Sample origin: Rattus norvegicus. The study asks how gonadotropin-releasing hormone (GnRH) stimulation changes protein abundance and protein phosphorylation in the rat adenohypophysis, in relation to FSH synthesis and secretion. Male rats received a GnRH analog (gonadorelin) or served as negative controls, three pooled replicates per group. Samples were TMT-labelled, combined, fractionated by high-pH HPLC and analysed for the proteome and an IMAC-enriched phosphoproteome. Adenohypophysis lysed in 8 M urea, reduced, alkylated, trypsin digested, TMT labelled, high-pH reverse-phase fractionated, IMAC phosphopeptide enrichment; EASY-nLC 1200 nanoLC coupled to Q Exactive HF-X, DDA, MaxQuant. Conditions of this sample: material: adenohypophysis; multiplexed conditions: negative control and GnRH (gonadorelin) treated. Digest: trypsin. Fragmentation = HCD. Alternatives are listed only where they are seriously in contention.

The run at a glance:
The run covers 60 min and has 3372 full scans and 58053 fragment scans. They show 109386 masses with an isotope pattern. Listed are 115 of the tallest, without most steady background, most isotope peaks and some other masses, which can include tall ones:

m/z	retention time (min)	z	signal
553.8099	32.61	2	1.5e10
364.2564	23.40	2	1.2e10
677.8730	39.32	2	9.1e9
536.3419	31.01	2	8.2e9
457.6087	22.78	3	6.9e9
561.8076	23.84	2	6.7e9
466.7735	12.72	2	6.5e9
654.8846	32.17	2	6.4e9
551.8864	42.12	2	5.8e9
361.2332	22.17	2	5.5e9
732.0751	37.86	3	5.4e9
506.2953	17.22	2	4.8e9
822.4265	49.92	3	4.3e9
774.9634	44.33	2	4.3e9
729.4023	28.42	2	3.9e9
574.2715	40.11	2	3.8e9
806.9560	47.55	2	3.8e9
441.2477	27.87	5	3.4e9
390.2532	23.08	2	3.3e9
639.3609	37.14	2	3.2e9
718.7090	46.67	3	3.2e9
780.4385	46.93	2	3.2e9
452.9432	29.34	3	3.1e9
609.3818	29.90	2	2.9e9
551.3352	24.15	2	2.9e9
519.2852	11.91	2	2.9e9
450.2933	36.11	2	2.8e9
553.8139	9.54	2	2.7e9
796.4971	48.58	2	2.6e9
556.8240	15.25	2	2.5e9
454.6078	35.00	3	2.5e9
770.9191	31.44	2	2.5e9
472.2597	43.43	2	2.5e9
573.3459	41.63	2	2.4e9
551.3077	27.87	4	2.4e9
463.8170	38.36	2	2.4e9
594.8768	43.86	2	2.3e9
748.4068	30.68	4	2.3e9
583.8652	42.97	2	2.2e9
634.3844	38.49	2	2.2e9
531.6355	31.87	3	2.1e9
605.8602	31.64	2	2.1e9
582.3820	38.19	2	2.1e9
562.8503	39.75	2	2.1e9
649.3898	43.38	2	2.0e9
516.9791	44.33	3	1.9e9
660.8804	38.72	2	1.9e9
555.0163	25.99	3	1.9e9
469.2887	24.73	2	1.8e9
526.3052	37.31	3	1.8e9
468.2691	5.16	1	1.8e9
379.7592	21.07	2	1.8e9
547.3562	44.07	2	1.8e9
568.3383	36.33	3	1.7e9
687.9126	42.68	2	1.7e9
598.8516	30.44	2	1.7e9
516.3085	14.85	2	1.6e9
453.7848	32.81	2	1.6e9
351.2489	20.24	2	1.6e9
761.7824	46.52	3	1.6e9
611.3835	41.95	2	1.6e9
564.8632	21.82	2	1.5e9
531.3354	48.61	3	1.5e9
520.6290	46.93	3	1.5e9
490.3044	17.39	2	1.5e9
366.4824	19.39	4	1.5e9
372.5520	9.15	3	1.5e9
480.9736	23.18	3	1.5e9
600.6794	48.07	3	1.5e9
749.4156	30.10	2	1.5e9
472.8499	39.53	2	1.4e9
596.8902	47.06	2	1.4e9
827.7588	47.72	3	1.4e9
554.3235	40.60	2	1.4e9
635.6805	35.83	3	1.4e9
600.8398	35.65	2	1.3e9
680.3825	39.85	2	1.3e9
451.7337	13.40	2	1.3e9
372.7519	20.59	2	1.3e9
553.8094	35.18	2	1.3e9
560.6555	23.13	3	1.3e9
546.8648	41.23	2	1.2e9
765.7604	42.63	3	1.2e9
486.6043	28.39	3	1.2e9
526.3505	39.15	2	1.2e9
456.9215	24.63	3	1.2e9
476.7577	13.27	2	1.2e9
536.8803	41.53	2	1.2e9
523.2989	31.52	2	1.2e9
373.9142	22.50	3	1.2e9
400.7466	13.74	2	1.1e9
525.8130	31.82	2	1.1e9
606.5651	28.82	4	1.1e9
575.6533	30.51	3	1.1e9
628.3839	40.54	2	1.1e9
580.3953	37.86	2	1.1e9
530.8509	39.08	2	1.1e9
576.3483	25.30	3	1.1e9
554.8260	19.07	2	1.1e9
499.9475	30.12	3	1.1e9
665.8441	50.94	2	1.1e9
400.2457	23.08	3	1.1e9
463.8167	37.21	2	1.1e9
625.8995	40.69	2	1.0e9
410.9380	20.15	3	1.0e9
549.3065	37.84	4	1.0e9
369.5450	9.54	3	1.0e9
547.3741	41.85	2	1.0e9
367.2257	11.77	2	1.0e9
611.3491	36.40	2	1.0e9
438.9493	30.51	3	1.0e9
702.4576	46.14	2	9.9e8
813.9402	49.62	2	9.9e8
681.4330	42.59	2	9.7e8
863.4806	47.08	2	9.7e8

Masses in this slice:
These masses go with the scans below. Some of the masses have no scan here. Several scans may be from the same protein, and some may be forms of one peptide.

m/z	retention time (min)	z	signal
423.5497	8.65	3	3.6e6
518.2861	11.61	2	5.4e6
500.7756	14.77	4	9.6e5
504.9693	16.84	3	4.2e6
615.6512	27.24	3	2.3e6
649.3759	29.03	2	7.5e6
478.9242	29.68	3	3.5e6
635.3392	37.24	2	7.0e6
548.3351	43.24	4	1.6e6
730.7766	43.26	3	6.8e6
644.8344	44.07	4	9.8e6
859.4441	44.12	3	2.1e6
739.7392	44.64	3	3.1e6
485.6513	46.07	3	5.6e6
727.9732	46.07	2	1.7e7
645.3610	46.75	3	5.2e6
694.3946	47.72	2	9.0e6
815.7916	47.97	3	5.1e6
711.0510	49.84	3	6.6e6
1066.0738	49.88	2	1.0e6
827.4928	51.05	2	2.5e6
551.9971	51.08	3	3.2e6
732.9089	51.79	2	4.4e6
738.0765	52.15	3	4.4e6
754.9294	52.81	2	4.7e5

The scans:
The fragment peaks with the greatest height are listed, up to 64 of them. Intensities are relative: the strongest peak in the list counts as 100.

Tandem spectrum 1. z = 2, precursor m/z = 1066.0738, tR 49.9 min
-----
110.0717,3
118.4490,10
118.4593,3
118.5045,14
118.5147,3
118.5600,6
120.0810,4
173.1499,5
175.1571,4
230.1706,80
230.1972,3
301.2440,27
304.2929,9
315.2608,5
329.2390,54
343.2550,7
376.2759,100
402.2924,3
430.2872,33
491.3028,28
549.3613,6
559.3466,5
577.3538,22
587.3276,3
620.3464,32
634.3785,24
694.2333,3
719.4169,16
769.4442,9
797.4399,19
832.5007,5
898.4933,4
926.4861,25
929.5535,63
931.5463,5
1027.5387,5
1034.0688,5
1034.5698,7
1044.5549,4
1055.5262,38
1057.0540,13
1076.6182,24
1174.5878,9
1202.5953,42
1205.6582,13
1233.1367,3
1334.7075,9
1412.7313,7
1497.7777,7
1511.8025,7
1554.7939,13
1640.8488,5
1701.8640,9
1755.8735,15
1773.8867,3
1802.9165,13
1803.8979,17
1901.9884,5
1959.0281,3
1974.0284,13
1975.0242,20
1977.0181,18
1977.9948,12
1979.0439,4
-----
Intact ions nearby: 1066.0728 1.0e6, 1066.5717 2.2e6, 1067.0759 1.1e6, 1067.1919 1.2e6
Ions assigned:
* 120.0810 = Imm-F
* 230.1706 = cleaved tag
* 301.2440 = a1
* 329.2390 = b1
* 376.2759 = y1
* 402.2924 = a2
* 430.2872 = b2
* 491.3028 = y2
* 549.3613 = a3
* 559.3466 = b3-H2O
* 577.3538 = b3
* 620.3464 = y3
* 634.3785 = b4
* 719.4169 = y4
* 769.4442 = a5
* 797.4399 = b5
* 832.5007 = y5
* 898.4933 = a6
* 926.4861 = b6
* 929.5535 = y6
* 1027.5387 = a7
* 1055.5262 = b7
* 1076.6182 = y7
* 1202.5953 = b8
* 1205.6582 = y8
* 1334.7075 = y9
* 1412.7313 = b10
* 1497.7777 = y10
* 1511.8025 = b11
* 1554.7939 = y11
* 1640.8488 = b12
* 1701.8640 = y12
* 1755.8735 = b13
* 1802.9165 = y13
Top hit: [+229.1629]-VTFGYEEFPLVEDK[+229.1629] (almost certain)
Source protein: Similar to expressed sequence AW413625 (Predicted) (Fam111a, A6I0E1)

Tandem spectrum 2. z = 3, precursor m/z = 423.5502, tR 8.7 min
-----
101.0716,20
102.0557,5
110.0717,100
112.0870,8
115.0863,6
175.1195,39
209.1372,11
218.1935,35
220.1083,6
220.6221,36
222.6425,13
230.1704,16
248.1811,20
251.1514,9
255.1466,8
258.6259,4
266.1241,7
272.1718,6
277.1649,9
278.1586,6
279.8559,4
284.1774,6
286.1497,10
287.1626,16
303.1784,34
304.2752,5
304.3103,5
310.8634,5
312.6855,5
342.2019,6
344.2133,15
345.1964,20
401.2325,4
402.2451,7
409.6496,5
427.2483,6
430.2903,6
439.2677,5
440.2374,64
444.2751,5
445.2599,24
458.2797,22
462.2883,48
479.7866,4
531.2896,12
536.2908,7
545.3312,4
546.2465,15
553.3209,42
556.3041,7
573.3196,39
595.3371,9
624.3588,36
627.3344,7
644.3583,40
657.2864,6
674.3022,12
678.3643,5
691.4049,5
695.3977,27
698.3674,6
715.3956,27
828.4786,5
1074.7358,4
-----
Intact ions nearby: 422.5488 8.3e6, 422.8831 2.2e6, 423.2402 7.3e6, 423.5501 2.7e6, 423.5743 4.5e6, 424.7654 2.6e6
Ions assigned:
* 101.0716 = Imm-Q
* 110.0717 = Imm-H
* 112.0870 = Imm-R-NH3
* 175.1195 = y1
* 230.1704 = cleaved tag
* 255.1466 = y2-NH3
* 272.1718 = y2
* 345.1964 = b1
* 430.2903 = a2
* 458.2797 = b2
* 546.2465 = y4
* 595.3371 = b3
* 674.3022 = y5
Top hit: [+229.1629]-DLHQNC[+57.0215]PR (almost certain)
Source protein: Protein-lysine N-trimethyltransferase SMYD5 (Smyd5, D3ZII8)

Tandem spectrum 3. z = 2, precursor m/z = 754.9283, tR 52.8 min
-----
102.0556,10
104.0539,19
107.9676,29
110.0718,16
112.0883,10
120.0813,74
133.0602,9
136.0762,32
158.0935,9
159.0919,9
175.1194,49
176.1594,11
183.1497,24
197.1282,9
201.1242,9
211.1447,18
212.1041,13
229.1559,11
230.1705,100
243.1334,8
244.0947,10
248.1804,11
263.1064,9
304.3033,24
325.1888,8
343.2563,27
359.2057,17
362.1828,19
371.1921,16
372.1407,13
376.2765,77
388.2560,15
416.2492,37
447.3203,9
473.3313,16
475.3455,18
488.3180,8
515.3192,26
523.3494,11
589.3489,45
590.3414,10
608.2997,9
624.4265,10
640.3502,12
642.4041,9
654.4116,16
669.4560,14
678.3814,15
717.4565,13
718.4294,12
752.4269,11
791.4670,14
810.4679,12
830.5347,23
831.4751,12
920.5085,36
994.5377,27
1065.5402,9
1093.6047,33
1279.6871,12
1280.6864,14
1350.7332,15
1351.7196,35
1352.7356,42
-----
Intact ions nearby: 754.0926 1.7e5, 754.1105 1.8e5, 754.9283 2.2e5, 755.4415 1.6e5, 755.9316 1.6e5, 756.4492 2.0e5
Ions assigned:
* 102.0556 = Imm-E
* 112.0883 = Imm-R-NH3
* 120.0813 = Imm-F
* 136.0762 = Imm-Y
* 158.0935 = y1-NH3
* 159.0919 = Imm-W
* 175.1194 = y1
* 230.1705 = cleaved tag
* 362.1828 = y3-NH3
* 388.2560 = a1
* 416.2492 = b1
* 515.3192 = b2
* 589.3489 = y5
* 678.3814 = b3
* 791.4670 = b4
* 831.4751 = y7
* 920.5085 = b5
* 994.5377 = y8
* 1093.6047 = y9
Top hit: [+229.1629]-WVYLEPIFGR (almost certain)
Source protein: Cytoplasmic dynein 2 heavy chain 1 (Dync2h1, Q9JJ79)

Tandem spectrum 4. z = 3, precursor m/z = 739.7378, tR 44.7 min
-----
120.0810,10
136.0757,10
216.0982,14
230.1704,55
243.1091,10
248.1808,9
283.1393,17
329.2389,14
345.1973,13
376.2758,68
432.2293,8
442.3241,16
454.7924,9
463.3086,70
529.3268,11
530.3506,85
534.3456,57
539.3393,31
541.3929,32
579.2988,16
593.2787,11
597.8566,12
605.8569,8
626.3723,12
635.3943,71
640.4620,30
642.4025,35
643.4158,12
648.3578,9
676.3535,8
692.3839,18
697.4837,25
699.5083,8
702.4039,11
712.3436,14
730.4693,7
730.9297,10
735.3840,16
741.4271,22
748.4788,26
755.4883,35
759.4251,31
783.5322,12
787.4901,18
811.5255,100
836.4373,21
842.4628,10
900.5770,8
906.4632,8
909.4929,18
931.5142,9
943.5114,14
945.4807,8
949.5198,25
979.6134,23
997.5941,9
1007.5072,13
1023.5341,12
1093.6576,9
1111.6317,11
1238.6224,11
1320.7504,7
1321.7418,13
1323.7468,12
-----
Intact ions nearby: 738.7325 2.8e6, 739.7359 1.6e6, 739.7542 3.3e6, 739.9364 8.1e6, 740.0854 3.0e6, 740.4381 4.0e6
Ions assigned:
* 136.0757 = Imm-Y
* 230.1704 = cleaved tag
* 243.1091 = internal GGQ
* 376.2758 = y1
* 539.3393 = y2
* 642.4025 = b4
* 702.4039 = y3
* 755.4883 = b5
* 759.4251 = y4
* 836.4373 = y13-NH3^2
* 842.4628 = y5-CH4SO
* 906.4632 = y5
* 943.5114 = y6-CH4SO
* 997.5941 = b8
* 1007.5072 = y6
* 1111.6317 = b9
Top hit: [+229.1629]-GEILIGGQNVTM[+15.9949]GYYK[+229.1629] (almost certain)
Source protein: Fatty acid CoA ligase Acsl3 (Acsl3, Q63151)
Further peaks fit a co-eluting peptide: [+229.1629]-DSFLGSIPGK[+229.1629] (2+, m/z 739.94): b2 432.2293, y3 530.3506, b3 579.2988, b4 692.3839, y5 730.4693, y6 787.4901, y7 900.5770, b7 949.5198

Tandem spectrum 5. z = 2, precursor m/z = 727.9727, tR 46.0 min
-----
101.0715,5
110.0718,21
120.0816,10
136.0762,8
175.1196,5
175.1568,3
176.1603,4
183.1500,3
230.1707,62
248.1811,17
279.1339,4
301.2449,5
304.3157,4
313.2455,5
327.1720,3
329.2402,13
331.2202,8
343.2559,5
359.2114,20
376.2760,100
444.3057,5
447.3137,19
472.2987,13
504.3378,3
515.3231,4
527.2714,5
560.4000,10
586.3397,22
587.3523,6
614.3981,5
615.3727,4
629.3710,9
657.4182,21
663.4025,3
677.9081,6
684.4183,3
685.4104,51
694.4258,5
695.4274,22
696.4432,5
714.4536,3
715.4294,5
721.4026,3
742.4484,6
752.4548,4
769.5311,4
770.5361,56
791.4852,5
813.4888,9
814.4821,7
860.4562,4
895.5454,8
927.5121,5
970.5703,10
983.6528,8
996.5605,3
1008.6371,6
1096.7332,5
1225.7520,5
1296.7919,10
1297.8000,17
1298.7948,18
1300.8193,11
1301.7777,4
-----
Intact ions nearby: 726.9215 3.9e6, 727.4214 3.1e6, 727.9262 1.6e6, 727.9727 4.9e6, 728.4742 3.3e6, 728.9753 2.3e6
Ions assigned:
* 230.1707 = cleaved tag
* 331.2202 = a1
* 359.2114 = b1
* 376.2760 = y1
* 444.3057 = a2
* 447.3137 = y2
* 472.2987 = b2
* 560.4000 = y3
* 586.3397 = b4
* 657.4182 = a5
* 685.4104 = b5
* 770.5361 = y5
* 895.5454 = b7
* 983.6528 = y8
* 1008.6371 = b8
* 1096.7332 = y9
Top hit: [+229.1629]-ELGGVPIIAK[+229.1629] (almost certain)
Source protein: Armadillo repeat-containing X-linked protein 1 (Armcx1, Q5U310)

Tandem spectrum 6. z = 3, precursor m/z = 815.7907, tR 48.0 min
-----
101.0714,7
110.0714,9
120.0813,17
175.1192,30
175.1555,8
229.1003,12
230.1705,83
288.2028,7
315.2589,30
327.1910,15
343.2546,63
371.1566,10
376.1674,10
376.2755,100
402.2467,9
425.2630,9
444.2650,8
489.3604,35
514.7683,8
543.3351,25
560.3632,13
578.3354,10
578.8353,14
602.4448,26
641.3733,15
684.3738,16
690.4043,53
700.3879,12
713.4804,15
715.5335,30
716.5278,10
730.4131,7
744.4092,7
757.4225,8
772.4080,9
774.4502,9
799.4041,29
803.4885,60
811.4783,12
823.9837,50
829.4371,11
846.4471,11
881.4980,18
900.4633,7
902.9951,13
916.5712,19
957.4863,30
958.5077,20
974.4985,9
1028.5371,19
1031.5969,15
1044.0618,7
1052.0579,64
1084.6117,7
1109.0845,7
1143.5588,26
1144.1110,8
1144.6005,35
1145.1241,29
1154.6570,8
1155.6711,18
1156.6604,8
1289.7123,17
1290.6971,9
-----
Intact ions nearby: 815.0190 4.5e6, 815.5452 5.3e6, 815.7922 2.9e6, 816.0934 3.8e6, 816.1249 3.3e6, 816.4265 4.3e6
Ions assigned:
* 120.0813 = Imm-F
* 175.1192 = y1
* 230.1705 = cleaved tag
* 315.2589 = a1
* 343.2546 = b1
* 578.8353 = b6^2
* 641.3733 = y6
* 684.3738 = b4
* 744.4092 = b9^2
* 799.4041 = b5
* 811.4783 = y8
* 823.9837 = y13^2
* 881.4980 = y14^2
* 902.9951 = b12^2
* 1044.0618 = b15^2
* 1052.0579 = y17^2
* 1156.6604 = b6
* 1289.7123 = y12
Top hit: [+229.1629]-LPEDDK[+229.1629]PSFFGLPANIAR (almost certain)
Source protein: Cytoplasmic dynein 2 heavy chain 1 (Dync2h1, Q9JJ79)

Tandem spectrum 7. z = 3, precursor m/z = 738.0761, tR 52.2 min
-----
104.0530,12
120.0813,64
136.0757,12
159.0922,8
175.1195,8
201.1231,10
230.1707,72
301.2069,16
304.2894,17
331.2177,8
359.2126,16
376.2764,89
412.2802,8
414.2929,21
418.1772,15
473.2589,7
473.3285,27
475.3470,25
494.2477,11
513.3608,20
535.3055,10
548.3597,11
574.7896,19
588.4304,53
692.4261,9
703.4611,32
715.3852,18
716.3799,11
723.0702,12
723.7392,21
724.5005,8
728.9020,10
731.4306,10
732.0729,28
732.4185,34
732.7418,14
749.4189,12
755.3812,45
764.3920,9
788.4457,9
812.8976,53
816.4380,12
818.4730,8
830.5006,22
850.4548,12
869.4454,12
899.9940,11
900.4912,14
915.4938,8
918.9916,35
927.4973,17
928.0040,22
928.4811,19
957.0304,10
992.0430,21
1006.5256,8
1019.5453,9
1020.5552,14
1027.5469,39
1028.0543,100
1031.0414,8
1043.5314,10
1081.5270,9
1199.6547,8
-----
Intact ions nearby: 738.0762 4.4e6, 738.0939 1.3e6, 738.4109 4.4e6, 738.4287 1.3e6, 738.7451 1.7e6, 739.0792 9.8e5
Ions assigned:
* 230.1707 = cleaved tag
* 331.2177 = a1
* 359.2126 = b1
* 376.2764 = y1
* 473.2589 = b2
* 475.3470 = y2
* 588.4304 = y3
* 703.4611 = y4
* 715.3852 = b4
* 732.0729 = precursor-H2O^3
* 749.4189 = y12^2
* 816.4380 = b5
* 915.4938 = b6
* 918.9916 = y15-NH3^2
* 927.4973 = y15^2
* 928.0040 = y15^2 M+1
Top hit: [+229.1629]-ENIETVVTGSLDDLVK[+229.1629] + a sodium ion in place of a proton (+21.982 Da) (site open) (highly likely)
Source protein: Superkiller complex protein 8 (Skic8, Q4V7A0)

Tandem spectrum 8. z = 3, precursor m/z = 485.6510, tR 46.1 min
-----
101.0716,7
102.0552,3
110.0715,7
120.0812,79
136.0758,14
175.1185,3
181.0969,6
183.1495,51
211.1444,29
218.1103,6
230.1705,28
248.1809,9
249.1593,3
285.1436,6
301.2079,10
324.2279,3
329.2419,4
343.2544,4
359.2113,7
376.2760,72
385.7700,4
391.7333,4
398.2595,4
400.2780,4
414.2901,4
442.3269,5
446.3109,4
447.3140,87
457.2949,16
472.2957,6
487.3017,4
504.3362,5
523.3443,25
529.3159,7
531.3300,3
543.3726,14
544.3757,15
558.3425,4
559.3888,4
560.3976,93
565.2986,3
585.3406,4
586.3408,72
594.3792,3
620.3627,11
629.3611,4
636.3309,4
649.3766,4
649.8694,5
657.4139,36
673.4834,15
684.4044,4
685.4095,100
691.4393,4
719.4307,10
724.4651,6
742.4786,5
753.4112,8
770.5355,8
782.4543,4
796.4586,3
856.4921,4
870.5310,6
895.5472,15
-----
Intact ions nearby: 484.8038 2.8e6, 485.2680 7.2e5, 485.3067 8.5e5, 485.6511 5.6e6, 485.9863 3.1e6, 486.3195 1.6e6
The same neutral mass as scan 5, in a different charge state and at about the same time. The peaks in common include scan 5's b2, b4, b5, b7, y1, y2, y3 and y5.
Ions assigned:
* 102.0552 = Imm-E
* 183.1495 = internal PI-CO
* 211.1444 = internal PI
* 230.1705 = cleaved tag
* 324.2279 = internal PII
* 359.2113 = b1
* 376.2760 = y1
* 385.7700 = y5^2
* 447.3140 = y2
* 472.2957 = b2
* 529.3159 = b3
* 543.3726 = y3-NH3
* 558.3425 = a4
* 560.3976 = y3
* 586.3408 = b4
* 657.4139 = a5
* 673.4834 = y4
* 685.4095 = b5
* 770.5355 = y5
* 782.4543 = b6
* 895.5472 = b7
Top hit: [+229.1629]-ELGGVPIIAK[+229.1629] (almost certain)
Source protein: Armadillo repeat-containing X-linked protein 1 (Armcx1, Q5U310)

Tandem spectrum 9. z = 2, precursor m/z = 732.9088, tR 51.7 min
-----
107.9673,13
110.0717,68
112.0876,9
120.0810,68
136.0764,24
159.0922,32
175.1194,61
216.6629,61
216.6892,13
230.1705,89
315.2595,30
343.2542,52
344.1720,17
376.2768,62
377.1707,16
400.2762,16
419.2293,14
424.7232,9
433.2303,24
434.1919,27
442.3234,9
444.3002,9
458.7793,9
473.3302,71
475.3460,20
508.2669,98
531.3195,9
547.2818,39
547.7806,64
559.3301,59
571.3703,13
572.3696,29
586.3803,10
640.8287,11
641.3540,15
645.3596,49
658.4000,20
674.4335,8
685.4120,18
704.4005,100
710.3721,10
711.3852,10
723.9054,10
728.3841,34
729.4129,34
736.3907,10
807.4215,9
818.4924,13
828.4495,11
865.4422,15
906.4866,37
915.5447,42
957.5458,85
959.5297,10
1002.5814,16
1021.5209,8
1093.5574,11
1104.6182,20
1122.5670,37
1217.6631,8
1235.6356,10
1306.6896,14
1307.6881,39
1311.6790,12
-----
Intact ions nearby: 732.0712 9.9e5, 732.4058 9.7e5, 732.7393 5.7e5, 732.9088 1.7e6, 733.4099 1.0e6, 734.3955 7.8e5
Ions assigned:
* 112.0876 = Imm-R-NH3
* 120.0810 = Imm-F
* 159.0922 = Imm-W
* 175.1194 = y1
* 230.1705 = cleaved tag
* 315.2595 = a1
* 343.2542 = b1
* 344.1720 = y2-NH3
* 444.3002 = b2
* 508.2669 = y3
* 559.3301 = b3
* 658.4000 = b4
* 723.9054 = precursor-H2O^2
* 736.3907 = y5
* 807.4215 = y6
* 906.4866 = y7
* 957.5458 = b7
* 1021.5209 = y8
* 1104.6182 = b8
* 1122.5670 = y9
Top hit: [+229.1629]-ITDVALDFWR (almost certain)
Source protein: Torsin-1A (Tor1a, Q68G38)
Further peaks fit a co-eluting peptide: [+229.1629]-TYFSHIDVSPGSAQVK[+229.1629] (3+, m/z 732.07): y1 376.2768, y2 475.3460, b3 641.3540, b4 728.3841, y6 818.4924, b5 865.4422, y7 915.5447, y8 1002.5814, b7 1093.5574

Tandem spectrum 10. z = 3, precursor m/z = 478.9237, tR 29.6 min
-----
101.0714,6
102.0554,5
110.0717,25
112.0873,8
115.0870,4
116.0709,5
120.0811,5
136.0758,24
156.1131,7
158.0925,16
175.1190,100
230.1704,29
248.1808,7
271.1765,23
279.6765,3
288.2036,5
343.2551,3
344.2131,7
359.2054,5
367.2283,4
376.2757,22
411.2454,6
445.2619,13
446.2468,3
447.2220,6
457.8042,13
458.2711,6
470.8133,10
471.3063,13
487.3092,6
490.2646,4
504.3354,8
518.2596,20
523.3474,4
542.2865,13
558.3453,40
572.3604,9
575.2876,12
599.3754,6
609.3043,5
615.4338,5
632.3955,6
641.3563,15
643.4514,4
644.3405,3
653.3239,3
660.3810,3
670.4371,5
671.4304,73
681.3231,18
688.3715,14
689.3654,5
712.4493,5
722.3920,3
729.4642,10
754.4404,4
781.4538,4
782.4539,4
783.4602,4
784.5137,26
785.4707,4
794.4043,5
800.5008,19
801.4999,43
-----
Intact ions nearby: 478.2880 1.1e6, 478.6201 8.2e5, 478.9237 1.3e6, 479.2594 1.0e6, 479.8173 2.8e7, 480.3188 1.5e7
Ions assigned:
* 110.0717 = Imm-H
* 112.0873 = Imm-R-NH3
* 136.0758 = Imm-Y
* 158.0925 = y1-NH3
* 175.1190 = y1
* 230.1704 = cleaved tag
* 411.2454 = y3
* 447.2220 = b2
* 490.2646 = a3
* 518.2596 = b3
* 542.2865 = y4
* 641.3563 = y5
* 653.3239 = a4
* 681.3231 = b4
* 754.4404 = y6
* 794.4043 = b5
Top hit: [+229.1629]-GC[+57.0215]AYIVMVHR (almost certain)
Source protein: SR-related and CTD-associated factor 4 (Scaf4, Q63627)

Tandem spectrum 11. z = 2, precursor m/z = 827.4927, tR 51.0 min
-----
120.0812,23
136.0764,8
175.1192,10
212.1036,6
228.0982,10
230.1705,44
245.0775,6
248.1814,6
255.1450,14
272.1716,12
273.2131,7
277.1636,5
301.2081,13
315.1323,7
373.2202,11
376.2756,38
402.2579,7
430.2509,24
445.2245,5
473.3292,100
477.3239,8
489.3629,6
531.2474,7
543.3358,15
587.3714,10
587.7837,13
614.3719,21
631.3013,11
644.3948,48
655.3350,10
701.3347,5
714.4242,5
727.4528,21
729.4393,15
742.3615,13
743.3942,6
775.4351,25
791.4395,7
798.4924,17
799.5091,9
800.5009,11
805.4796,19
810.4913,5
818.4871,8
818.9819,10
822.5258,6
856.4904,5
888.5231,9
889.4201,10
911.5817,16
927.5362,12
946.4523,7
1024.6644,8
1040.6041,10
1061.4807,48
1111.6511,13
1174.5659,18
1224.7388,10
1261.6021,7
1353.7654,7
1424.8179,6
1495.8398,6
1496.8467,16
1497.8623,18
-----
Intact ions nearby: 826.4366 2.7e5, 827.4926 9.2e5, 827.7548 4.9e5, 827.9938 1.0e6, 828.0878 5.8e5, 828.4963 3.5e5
Ions assigned:
* 175.1192 = y1
* 230.1705 = cleaved tag
* 255.1450 = y2-NH3
* 272.1716 = y2
* 273.2131 = a1
* 301.2081 = b1
* 373.2202 = y3
* 402.2579 = a2
* 430.2509 = b2
* 543.3358 = b3
* 614.3719 = b4
* 727.4528 = b5
* 798.4924 = b6
* 818.4871 = precursor-H2O^2
* 818.9819 = precursor-NH3^2
* 856.4904 = y7
* 911.5817 = b7
* 927.5362 = y8
* 1024.6644 = b8
* 1040.6041 = y9
* 1111.6511 = y10
* 1224.7388 = y11
* 1353.7654 = y12
Top hit: [+229.1629]-AELALALLQETPR (almost certain)
Source protein: RBR-type E3 ubiquitin transferase (Rnf31, E9PU29)
Further peaks fit a co-eluting peptide: [+229.1629]-YFDSFGDLSSASAIM[+15.9949]GNPK[+229.1629] (3+, m/z 827.75): y1 376.2756, y2 473.3292, y3 587.3714, y4 644.3948, b3 655.3350, b4 742.3615, b6 946.4523, b7 1061.4807, b8 1174.5659, b9 1261.6021

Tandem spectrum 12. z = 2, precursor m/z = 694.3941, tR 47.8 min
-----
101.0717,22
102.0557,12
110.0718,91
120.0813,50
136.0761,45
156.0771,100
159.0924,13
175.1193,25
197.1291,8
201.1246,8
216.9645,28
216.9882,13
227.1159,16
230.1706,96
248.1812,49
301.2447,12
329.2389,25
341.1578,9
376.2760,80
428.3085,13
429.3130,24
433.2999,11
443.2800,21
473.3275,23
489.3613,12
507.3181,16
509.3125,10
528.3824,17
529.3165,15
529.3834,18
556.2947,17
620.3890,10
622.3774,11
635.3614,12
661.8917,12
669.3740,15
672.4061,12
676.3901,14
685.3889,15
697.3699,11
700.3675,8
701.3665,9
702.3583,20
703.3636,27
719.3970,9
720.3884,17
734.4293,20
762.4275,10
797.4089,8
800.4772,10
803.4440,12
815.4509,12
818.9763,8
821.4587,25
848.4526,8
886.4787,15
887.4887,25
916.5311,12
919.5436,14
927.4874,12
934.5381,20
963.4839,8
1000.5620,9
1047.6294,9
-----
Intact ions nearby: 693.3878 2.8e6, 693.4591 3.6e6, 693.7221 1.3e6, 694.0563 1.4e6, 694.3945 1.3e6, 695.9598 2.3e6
Ions assigned:
* 102.0557 = Imm-E
* 110.0718 = Imm-H
* 136.0761 = Imm-Y
* 156.0771 = y1
* 227.1159 = y2
* 230.1706 = cleaved tag
* 341.1578 = y3
* 635.3614 = b3
* 685.3889 = precursor-H2O^2
* 734.4293 = b4
* 803.4440 = b5-H2O
* 821.4587 = b5
* 916.5311 = b6-H2O
* 934.5381 = b6
* 1047.6294 = b7
Top hit: [+229.1629]-EYLVSLINAH (almost certain)
Source protein: RBR-type E3 ubiquitin transferase (Rnf31, E9PU29)

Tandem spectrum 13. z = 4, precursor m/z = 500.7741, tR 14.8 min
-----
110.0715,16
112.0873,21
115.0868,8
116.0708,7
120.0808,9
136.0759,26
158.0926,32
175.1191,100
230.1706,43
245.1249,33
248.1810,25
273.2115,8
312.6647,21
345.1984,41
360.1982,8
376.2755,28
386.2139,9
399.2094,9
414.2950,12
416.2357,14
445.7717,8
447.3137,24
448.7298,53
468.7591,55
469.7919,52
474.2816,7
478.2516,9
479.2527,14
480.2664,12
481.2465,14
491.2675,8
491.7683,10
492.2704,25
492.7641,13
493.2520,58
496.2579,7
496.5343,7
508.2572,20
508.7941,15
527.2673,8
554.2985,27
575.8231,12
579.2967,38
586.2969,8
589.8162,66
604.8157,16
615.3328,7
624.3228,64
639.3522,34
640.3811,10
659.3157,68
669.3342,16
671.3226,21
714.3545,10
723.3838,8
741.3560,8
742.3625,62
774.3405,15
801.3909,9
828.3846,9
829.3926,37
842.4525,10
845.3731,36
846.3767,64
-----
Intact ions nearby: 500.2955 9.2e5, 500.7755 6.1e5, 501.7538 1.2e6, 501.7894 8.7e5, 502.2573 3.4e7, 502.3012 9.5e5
Ions assigned:
* 110.0715 = Imm-H
* 112.0873 = Imm-R-NH3
* 158.0926 = y1-NH3
* 175.1191 = y1
* 230.1706 = cleaved tag
* 312.6647 = y5^2
* 399.2094 = y3
* 445.7717 = b4^2
* 474.2816 = b5^2
* 527.2673 = y4
* 554.2985 = b6^2
* 589.8162 = b7^2
* 624.3228 = y5
* 639.3522 = b8^2
* 723.3838 = y6
Top hit: [+229.1629]-K[+229.1629]STDGC[+57.0215]AVVPQSHR (almost certain)
Source protein: Similar to expressed sequence AW413625 (Predicted) (Fam111a, A6I0E1)

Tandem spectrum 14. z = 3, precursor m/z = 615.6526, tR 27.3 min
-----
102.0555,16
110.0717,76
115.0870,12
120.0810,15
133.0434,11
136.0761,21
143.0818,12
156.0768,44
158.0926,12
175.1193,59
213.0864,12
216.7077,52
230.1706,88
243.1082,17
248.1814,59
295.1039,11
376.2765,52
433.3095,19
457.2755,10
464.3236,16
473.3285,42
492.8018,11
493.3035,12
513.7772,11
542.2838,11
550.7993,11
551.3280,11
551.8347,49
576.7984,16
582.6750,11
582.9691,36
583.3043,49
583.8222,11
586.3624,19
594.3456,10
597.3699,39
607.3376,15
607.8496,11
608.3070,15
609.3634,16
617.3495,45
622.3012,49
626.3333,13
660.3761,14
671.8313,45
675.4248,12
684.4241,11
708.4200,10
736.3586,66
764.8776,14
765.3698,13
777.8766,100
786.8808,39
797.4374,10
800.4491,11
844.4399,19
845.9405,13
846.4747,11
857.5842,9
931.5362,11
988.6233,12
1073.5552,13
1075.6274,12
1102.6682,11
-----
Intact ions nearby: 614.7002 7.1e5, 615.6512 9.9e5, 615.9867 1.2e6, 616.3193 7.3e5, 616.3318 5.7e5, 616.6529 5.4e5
Ions assigned: no ion series assigned
Top hit: no peptide assigned

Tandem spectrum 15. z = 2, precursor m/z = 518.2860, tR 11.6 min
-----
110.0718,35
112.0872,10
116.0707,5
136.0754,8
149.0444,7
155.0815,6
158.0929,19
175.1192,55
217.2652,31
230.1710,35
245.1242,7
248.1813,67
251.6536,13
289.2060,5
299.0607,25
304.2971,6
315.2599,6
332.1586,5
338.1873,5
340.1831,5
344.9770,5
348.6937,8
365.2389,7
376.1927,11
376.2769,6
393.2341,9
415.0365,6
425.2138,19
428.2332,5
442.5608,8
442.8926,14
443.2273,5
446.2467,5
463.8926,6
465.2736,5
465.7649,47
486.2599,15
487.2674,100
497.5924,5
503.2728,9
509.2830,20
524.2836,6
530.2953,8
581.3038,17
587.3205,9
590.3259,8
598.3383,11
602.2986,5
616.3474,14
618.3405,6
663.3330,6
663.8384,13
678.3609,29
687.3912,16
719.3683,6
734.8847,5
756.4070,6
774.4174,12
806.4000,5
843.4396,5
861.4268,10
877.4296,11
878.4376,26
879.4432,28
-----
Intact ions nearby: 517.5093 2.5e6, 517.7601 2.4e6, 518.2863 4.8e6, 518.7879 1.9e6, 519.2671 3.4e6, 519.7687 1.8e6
Ions assigned:
* 112.0872 = Imm-R-NH3
* 158.0929 = y1-NH3
* 175.1192 = y1
* 230.1710 = cleaved tag
* 245.1242 = y2-NH3
* 289.2060 = a1
* 332.1586 = y3-NH3
* 428.2332 = b2-H2O
* 446.2467 = b2
* 503.2728 = b3
* 509.2830 = precursor-H2O^2
* 590.3259 = y6
* 598.3383 = b4-H2O
* 616.3474 = b4
* 687.3912 = b5
* 719.3683 = y7
* 756.4070 = b6-H2O
* 774.4174 = b6
* 843.4396 = b7-H2O
Top hit: [+229.1629]-SEGLASSR (almost certain)
Source protein: Armadillo repeat-containing X-linked protein 1 (Armcx1, Q5U310)

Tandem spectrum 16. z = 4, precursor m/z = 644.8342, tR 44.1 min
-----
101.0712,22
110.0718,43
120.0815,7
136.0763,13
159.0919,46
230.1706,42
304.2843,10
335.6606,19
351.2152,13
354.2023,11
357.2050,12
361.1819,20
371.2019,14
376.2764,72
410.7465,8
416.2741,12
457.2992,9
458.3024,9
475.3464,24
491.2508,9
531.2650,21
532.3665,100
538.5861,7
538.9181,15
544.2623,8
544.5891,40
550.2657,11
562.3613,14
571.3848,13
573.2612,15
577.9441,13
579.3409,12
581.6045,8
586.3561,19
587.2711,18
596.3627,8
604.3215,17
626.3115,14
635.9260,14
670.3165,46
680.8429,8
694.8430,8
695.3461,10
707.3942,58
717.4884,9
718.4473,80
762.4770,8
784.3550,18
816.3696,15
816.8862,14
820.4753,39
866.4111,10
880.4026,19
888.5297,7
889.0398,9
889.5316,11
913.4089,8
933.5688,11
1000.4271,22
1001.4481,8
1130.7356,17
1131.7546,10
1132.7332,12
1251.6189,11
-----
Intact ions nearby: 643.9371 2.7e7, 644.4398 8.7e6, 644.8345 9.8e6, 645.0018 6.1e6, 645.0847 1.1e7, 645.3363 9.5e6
Ions assigned:
* 101.0712 = Imm-Q
* 110.0718 = Imm-H
* 120.0815 = Imm-F
* 159.0919 = Imm-W
* 230.1706 = cleaved tag
* 351.2152 = y4-NH3^2
* 371.2019 = b4^2
* 376.2764 = y1
* 475.3464 = y2
* 491.2508 = b2
* 532.3665 = y3
* 544.5891 = b11^3
* 587.2711 = b12^3
* 604.3215 = b3
* 626.3115 = b8^2
* 694.8430 = b9^2
* 695.3461 = b9^2 M+1
* 718.4473 = y4
* 816.3696 = b11^2
* 880.4026 = b12^2
* 1251.6189 = b8
Top hit: [+229.1629]-TC[+57.0215]IHTFFDHQDQVWGVK[+229.1629] (almost certain)
Source protein: Superkiller complex protein 8 (Skic8, Q4V7A0)

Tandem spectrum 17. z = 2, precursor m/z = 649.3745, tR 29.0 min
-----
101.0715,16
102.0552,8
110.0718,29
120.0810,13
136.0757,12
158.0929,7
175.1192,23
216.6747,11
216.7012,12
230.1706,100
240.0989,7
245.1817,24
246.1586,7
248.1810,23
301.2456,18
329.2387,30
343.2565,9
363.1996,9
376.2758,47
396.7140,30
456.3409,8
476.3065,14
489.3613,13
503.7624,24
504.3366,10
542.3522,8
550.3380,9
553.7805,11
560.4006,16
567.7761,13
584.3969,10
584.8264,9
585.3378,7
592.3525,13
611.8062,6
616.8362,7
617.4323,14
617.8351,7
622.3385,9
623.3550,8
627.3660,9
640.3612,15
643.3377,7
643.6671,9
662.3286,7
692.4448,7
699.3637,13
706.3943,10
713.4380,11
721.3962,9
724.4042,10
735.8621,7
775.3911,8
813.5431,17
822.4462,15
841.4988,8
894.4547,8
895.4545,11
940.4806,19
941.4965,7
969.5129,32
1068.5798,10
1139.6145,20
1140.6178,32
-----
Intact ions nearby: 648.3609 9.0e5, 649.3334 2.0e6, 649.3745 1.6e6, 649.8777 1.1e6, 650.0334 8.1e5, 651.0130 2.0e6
Ions assigned:
* 102.0552 = Imm-E
* 120.0810 = Imm-F
* 230.1706 = cleaved tag
* 301.2456 = a1
* 329.2387 = b1
* 376.2758 = y1
* 476.3065 = b2
* 592.3525 = y3
* 640.3612 = precursor-H2O^2
* 706.3943 = b4
* 721.3962 = y4
* 822.4462 = y5
* 969.5129 = y6
Top hit: [+229.1629]-VFTESEK[+229.1629] (almost certain)
Source protein: Semaphorin 4B (Sema4b, F1LSV0)

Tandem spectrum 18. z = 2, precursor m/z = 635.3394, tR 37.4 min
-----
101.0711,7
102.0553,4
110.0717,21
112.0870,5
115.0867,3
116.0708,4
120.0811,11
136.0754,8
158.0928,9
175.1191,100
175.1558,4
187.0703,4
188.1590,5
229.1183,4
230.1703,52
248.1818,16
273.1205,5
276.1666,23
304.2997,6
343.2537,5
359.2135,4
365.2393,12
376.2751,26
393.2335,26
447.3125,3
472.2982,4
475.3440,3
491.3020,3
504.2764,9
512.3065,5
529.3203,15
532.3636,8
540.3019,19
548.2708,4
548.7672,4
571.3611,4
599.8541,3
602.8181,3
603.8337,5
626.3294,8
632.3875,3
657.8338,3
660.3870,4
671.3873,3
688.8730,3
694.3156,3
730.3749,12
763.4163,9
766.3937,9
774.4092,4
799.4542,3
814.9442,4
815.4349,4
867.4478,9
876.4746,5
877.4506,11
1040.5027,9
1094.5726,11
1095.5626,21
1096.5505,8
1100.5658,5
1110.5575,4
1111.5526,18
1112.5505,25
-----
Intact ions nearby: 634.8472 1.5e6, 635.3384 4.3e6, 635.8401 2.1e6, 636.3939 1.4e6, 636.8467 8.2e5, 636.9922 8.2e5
Ions assigned:
* 102.0553 = Imm-E
* 112.0870 = Imm-R-NH3
* 120.0811 = Imm-F
* 136.0754 = Imm-Y
* 158.0928 = y1-NH3
* 175.1191 = y1
* 229.1183 = internal LD
* 230.1703 = cleaved tag
* 273.1205 = y2-NH3
* 365.2393 = a1
* 393.2335 = b1
* 504.2764 = y4
* 512.3065 = a2
* 540.3019 = b2
* 626.3294 = precursor-H2O^2
* 730.3749 = y6
* 766.3937 = b4
* 867.4478 = b5
* 877.4506 = y7
* 1095.5626 = b7
Top hit: [+229.1629]-YFPETLDR (highly likely)
Source protein: Cytoplasmic dynein 2 heavy chain 1 (Dync2h1, Q9JJ79)

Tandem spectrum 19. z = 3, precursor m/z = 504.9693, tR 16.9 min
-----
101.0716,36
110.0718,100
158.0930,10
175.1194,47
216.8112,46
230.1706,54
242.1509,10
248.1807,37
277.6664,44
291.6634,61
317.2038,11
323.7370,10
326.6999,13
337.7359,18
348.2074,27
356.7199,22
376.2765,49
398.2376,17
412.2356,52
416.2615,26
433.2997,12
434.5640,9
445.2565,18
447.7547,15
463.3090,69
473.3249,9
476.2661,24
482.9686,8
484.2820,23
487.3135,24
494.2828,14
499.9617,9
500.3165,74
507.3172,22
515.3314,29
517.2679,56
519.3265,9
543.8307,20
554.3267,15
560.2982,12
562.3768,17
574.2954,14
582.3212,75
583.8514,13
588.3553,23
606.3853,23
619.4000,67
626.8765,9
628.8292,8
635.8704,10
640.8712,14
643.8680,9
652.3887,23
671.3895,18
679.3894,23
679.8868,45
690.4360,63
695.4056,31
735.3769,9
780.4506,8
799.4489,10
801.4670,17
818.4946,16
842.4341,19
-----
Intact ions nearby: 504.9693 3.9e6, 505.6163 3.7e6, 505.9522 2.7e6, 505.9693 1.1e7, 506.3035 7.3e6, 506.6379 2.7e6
Ions assigned:
* 101.0716 = Imm-Q
* 110.0718 = Imm-H
* 230.1706 = cleaved tag
* 242.1509 = internal LQ
* 291.6634 = b3^2
* 348.2074 = b4^2
* 376.2765 = y1
* 412.2356 = b5^2
* 447.7547 = b6^2
* 463.3090 = y2
* 476.2661 = b7^2
* 554.3267 = a3
* 562.3768 = y3
* 582.3212 = b3
* 619.4000 = y4
* 690.4360 = y5
* 695.4056 = b4
* 801.4670 = y6-NH3
* 818.4946 = y6
Top hit: [+229.1629]-QSHLQAGVSK[+229.1629] (highly likely) / [+229.1629]-SQHLQAGVSK[+229.1629] (less likely)
These differ by one swap of neighbours.
Source protein: Cytoplasmic dynein 2 heavy chain 1 (Dync2h1, Q9JJ79)
Further peaks fit a co-eluting peptide: [+229.1629]-TVSAM[+15.9949]QHVLQR (3+, m/z 505.62): y1 175.1194, y3 416.2615, y4 515.3314, b4 588.3553, y5 652.3887, y6 780.4506

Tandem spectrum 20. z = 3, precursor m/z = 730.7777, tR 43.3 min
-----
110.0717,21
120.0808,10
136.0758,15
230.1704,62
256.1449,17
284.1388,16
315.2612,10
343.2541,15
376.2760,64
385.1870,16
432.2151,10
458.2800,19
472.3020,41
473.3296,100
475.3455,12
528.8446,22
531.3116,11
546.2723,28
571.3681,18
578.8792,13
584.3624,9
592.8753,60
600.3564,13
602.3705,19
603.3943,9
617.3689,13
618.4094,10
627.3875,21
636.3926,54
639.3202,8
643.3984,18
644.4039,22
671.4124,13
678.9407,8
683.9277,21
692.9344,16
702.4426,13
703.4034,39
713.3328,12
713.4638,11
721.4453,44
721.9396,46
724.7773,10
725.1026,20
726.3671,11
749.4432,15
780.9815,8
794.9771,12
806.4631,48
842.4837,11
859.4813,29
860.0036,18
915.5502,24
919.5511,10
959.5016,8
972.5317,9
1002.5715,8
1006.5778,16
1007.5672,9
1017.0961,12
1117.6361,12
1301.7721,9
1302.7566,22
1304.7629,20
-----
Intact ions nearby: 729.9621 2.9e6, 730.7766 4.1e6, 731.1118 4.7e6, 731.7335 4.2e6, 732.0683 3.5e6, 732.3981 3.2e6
Ions assigned:
* 120.0808 = Imm-F
* 230.1704 = cleaved tag
* 376.2760 = y1
* 472.3020 = b4^2
* 473.3296 = y2
* 528.8446 = b5^2
* 584.3624 = y3-H2O
* 592.8753 = b6^2
* 602.3705 = y3
* 627.3875 = b7-H2O^2
* 636.3926 = b7^2
* 683.9277 = b8-H2O^2
* 692.9344 = b8^2
* 721.4453 = b9^2
* 724.7773 = precursor-H2O^3
* 725.1026 = precursor-NH3^3
* 749.4432 = y4
* 794.9771 = b10^2
* 806.4631 = y5
* 919.5511 = y6
* 1006.5778 = y7
Top hit: [+229.1629]-K[+229.1629]VQELQSLGFEPK[+229.1629] (almost certain)
Source protein: RBR-type E3 ubiquitin transferase (Rnf31, E9PU29)

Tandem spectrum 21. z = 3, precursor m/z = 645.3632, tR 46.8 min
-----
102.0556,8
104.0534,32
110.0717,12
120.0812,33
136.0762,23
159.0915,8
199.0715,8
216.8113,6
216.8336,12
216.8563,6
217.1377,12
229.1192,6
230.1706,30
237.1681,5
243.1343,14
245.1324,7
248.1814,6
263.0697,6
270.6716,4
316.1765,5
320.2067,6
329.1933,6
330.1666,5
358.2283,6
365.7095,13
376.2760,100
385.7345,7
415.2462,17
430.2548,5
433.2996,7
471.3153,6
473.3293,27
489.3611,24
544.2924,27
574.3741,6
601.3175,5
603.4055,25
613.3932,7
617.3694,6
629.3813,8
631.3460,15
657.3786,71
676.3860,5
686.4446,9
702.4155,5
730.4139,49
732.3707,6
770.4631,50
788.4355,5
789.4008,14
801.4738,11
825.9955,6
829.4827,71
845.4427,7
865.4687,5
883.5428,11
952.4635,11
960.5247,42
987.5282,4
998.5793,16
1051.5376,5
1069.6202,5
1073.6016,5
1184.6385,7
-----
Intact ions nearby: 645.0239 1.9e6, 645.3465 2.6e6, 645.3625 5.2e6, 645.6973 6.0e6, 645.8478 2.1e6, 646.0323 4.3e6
Ions assigned:
* 102.0556 = Imm-E
* 104.0534 = Imm-M
* 230.1706 = cleaved tag
* 376.2760 = y1
* 430.2548 = b2
* 489.3611 = y2
* 544.2924 = b3
* 603.4055 = y3
* 629.3813 = a4
* 657.3786 = b4
* 686.4446 = y4-CH4SO
* 770.4631 = b5
* 801.4738 = y5-CH4SO
* 865.4687 = y5
* 883.5428 = b6
* 987.5282 = y7-CH4SO
* 998.5793 = b7
* 1051.5376 = y7
* 1069.6202 = b8
* 1184.6385 = b9
Top hit: [+229.1629]-AENLLLDADM[+15.9949]NIK[+229.1629] (almost certain)
Source protein: MAP/microtubule affinity-regulating kinase 3 (Mark3, Q8VHF0) (or a close relative)

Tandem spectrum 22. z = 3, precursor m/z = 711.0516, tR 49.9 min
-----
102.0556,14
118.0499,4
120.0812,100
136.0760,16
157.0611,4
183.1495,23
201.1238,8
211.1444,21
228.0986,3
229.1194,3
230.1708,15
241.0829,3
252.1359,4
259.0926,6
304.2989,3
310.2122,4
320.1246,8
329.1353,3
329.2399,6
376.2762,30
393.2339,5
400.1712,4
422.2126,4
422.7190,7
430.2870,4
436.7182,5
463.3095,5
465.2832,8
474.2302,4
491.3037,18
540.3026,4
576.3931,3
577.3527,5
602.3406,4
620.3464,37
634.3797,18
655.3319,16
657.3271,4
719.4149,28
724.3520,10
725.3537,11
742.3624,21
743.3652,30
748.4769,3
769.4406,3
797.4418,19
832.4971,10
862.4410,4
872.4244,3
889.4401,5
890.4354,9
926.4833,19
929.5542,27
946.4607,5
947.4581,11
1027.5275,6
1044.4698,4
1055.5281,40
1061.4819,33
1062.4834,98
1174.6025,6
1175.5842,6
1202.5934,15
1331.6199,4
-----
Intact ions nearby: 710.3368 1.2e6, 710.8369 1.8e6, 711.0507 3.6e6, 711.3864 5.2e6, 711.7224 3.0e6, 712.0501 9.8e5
Same neutral mass as scan 1, in a different charge state and at about the same time. Recurring here: that scan's b7, b8, y1, y2, y3, y4, y5 and y6.
Ions assigned:
* 102.0556 = Imm-E
* 120.0812 = Imm-F
* 136.0760 = Imm-Y
* 183.1495 = internal PL-CO
* 201.1238 = internal VE-CO
* 211.1444 = internal PL
* 229.1194 = internal VE
* 230.1708 = cleaved tag
* 241.0829 = internal EE-H2O
* 259.0926 = internal EE
* 310.2122 = internal PLV
* 329.2399 = b1
* 376.2762 = y1
* 430.2870 = b2
* 465.2832 = y6^2
* 491.3037 = y2
* 577.3527 = b3
* 602.3406 = y3-H2O
* 620.3464 = y3
* 634.3797 = b4
* 719.4149 = y4
* 769.4406 = a5
* 797.4418 = b5
* 832.4971 = y5
* 926.4833 = b6
* 929.5542 = y6
* 1027.5275 = a7
* 1055.5281 = b7
* 1174.6025 = a8
* 1202.5934 = b8
Top hit: [+229.1629]-VTFGYEEFPLVEDK[+229.1629] (almost certain)
Source protein: Similar to expressed sequence AW413625 (Predicted) (Fam111a, A6I0E1)

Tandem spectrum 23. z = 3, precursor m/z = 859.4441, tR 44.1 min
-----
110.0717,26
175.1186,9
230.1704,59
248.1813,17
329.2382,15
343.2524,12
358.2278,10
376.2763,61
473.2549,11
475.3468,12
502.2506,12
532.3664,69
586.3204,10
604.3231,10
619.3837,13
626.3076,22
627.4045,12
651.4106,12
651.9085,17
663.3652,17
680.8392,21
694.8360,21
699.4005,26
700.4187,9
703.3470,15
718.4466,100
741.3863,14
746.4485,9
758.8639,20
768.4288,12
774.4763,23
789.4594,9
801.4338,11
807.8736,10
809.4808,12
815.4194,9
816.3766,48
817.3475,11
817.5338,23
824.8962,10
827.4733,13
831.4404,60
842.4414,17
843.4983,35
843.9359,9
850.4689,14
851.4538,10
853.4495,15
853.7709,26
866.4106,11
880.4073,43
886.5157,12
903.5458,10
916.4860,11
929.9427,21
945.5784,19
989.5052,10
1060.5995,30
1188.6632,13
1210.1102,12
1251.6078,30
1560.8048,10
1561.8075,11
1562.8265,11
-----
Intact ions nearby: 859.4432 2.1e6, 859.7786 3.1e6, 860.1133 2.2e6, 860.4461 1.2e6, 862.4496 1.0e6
The same neutral mass as scan 16, at another charge and at about the same time. Recurring here: that scan's b8^2, b9^2, b11^2, b12^2, y1, y2, y3 and y4.
Ions assigned:
* 110.0717 = Imm-H
* 230.1704 = cleaved tag
* 376.2763 = y1
* 475.3468 = y2
* 532.3664 = y3
* 586.3204 = b3-H2O
* 626.3076 = b8^2
* 663.3652 = y9^2
* 694.8360 = b9^2
* 718.4466 = y4
* 741.3863 = b4
* 758.8639 = b10^2
* 807.8736 = b11-NH3^2
* 816.3766 = b11^2
* 842.4414 = b5
* 853.4495 = precursor-H2O^3
* 853.7709 = precursor-NH3^3
* 880.4073 = b12^2
* 929.9427 = b13^2
* 945.5784 = y6
* 989.5052 = b6
* 1060.5995 = y7
* 1188.6632 = y8
* 1251.6078 = b8
Top hit: [+229.1629]-TC[+57.0215]IHTFFDHQDQVWGVK[+229.1629] (almost certain)
Source protein: Superkiller complex protein 8 (Skic8, Q4V7A0)

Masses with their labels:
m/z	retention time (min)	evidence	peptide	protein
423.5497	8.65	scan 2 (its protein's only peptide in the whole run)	[+229.1629]-DLHQNC[+57.0215]PR	Smyd5 (rests on one peptide)
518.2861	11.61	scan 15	[+229.1629]-SEGLASSR	Armcx1
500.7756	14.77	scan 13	[+229.1629]-K[+229.1629]STDGC[+57.0215]AVVPQSHR	Fam111a
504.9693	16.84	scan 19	[+229.1629]-QSHLQAGVSK[+229.1629]	Dync2h1
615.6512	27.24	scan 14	no label	-
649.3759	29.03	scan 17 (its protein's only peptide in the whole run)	[+229.1629]-VFTESEK[+229.1629]	Sema4b (rests on one peptide)
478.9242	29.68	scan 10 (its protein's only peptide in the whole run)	[+229.1629]-GC[+57.0215]AYIVMVHR	Scaf4 (rests on one peptide)
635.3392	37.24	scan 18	[+229.1629]-YFPETLDR	Dync2h1
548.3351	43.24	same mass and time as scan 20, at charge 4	[+229.1629]-K[+229.1629]VQELQSLGFEPK[+229.1629]	Rnf31
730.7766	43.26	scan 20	[+229.1629]-K[+229.1629]VQELQSLGFEPK[+229.1629]	Rnf31
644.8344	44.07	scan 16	[+229.1629]-TC[+57.0215]IHTFFDHQDQVWGVK[+229.1629]	Skic8
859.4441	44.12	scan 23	[+229.1629]-TC[+57.0215]IHTFFDHQDQVWGVK[+229.1629]	Skic8
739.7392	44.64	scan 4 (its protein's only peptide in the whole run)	[+229.1629]-GEILIGGQNVTM[+15.9949]GYYK[+229.1629]	Acsl3 (rests on one peptide)
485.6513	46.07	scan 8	[+229.1629]-ELGGVPIIAK[+229.1629]	Armcx1
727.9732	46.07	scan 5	[+229.1629]-ELGGVPIIAK[+229.1629]	Armcx1
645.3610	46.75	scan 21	[+229.1629]-AENLLLDADM[+15.9949]NIK[+229.1629]	Mark3 (or a close relative)
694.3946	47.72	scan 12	[+229.1629]-EYLVSLINAH	Rnf31
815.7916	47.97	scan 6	[+229.1629]-LPEDDK[+229.1629]PSFFGLPANIAR	Dync2h1
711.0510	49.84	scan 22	[+229.1629]-VTFGYEEFPLVEDK[+229.1629]	Fam111a
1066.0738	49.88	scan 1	[+229.1629]-VTFGYEEFPLVEDK[+229.1629]	Fam111a
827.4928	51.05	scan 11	[+229.1629]-AELALALLQETPR	Rnf31
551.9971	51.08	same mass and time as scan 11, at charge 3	[+229.1629]-AELALALLQETPR	Rnf31
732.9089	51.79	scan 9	[+229.1629]-ITDVALDFWR	Tor1a
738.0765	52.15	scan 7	[+229.1629]-ENIETVVTGSLDDLVK[+229.1629] and a sodium ion in place of a proton (+21.982 Da), position not fixed by the fragments	Skic8
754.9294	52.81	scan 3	[+229.1629]-WVYLEPIFGR	Dync2h1

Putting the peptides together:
- Scans 1, 13 and 22: 2 peptides of Similar to expressed sequence AW413625 (Predicted) (Fam111a, A6I0E1). These scans cover residues 407-420 and 477-490 of its 610 residues.
- Scans 3, 6, 18 and 19: 4 peptides of Cytoplasmic dynein 2 heavy chain 1 (Dync2h1, Q9JJ79). These scans cover residues 319-326, 1349-1358, 2893-2902 and 3986-4003 of its 4306 residues.
- Scans 5, 8 and 15: 2 peptides of Armadillo repeat-containing X-linked protein 1 (Armcx1, Q5U310). These scans cover residues 253-262 and 410-417 of its 461 residues.
- Scans 7, 16 and 23: 2 peptides of Superkiller complex protein 8 (Skic8, Q4V7A0). These scans cover residues 30-45 and 265-281 of its 305 residues.
- Scans 11, 12 and 20: 3 peptides of RBR-type E3 ubiquitin transferase (Rnf31, E9PU29). These scans cover residues 569-581, 649-661 and 994-1003 of its 1062 residues.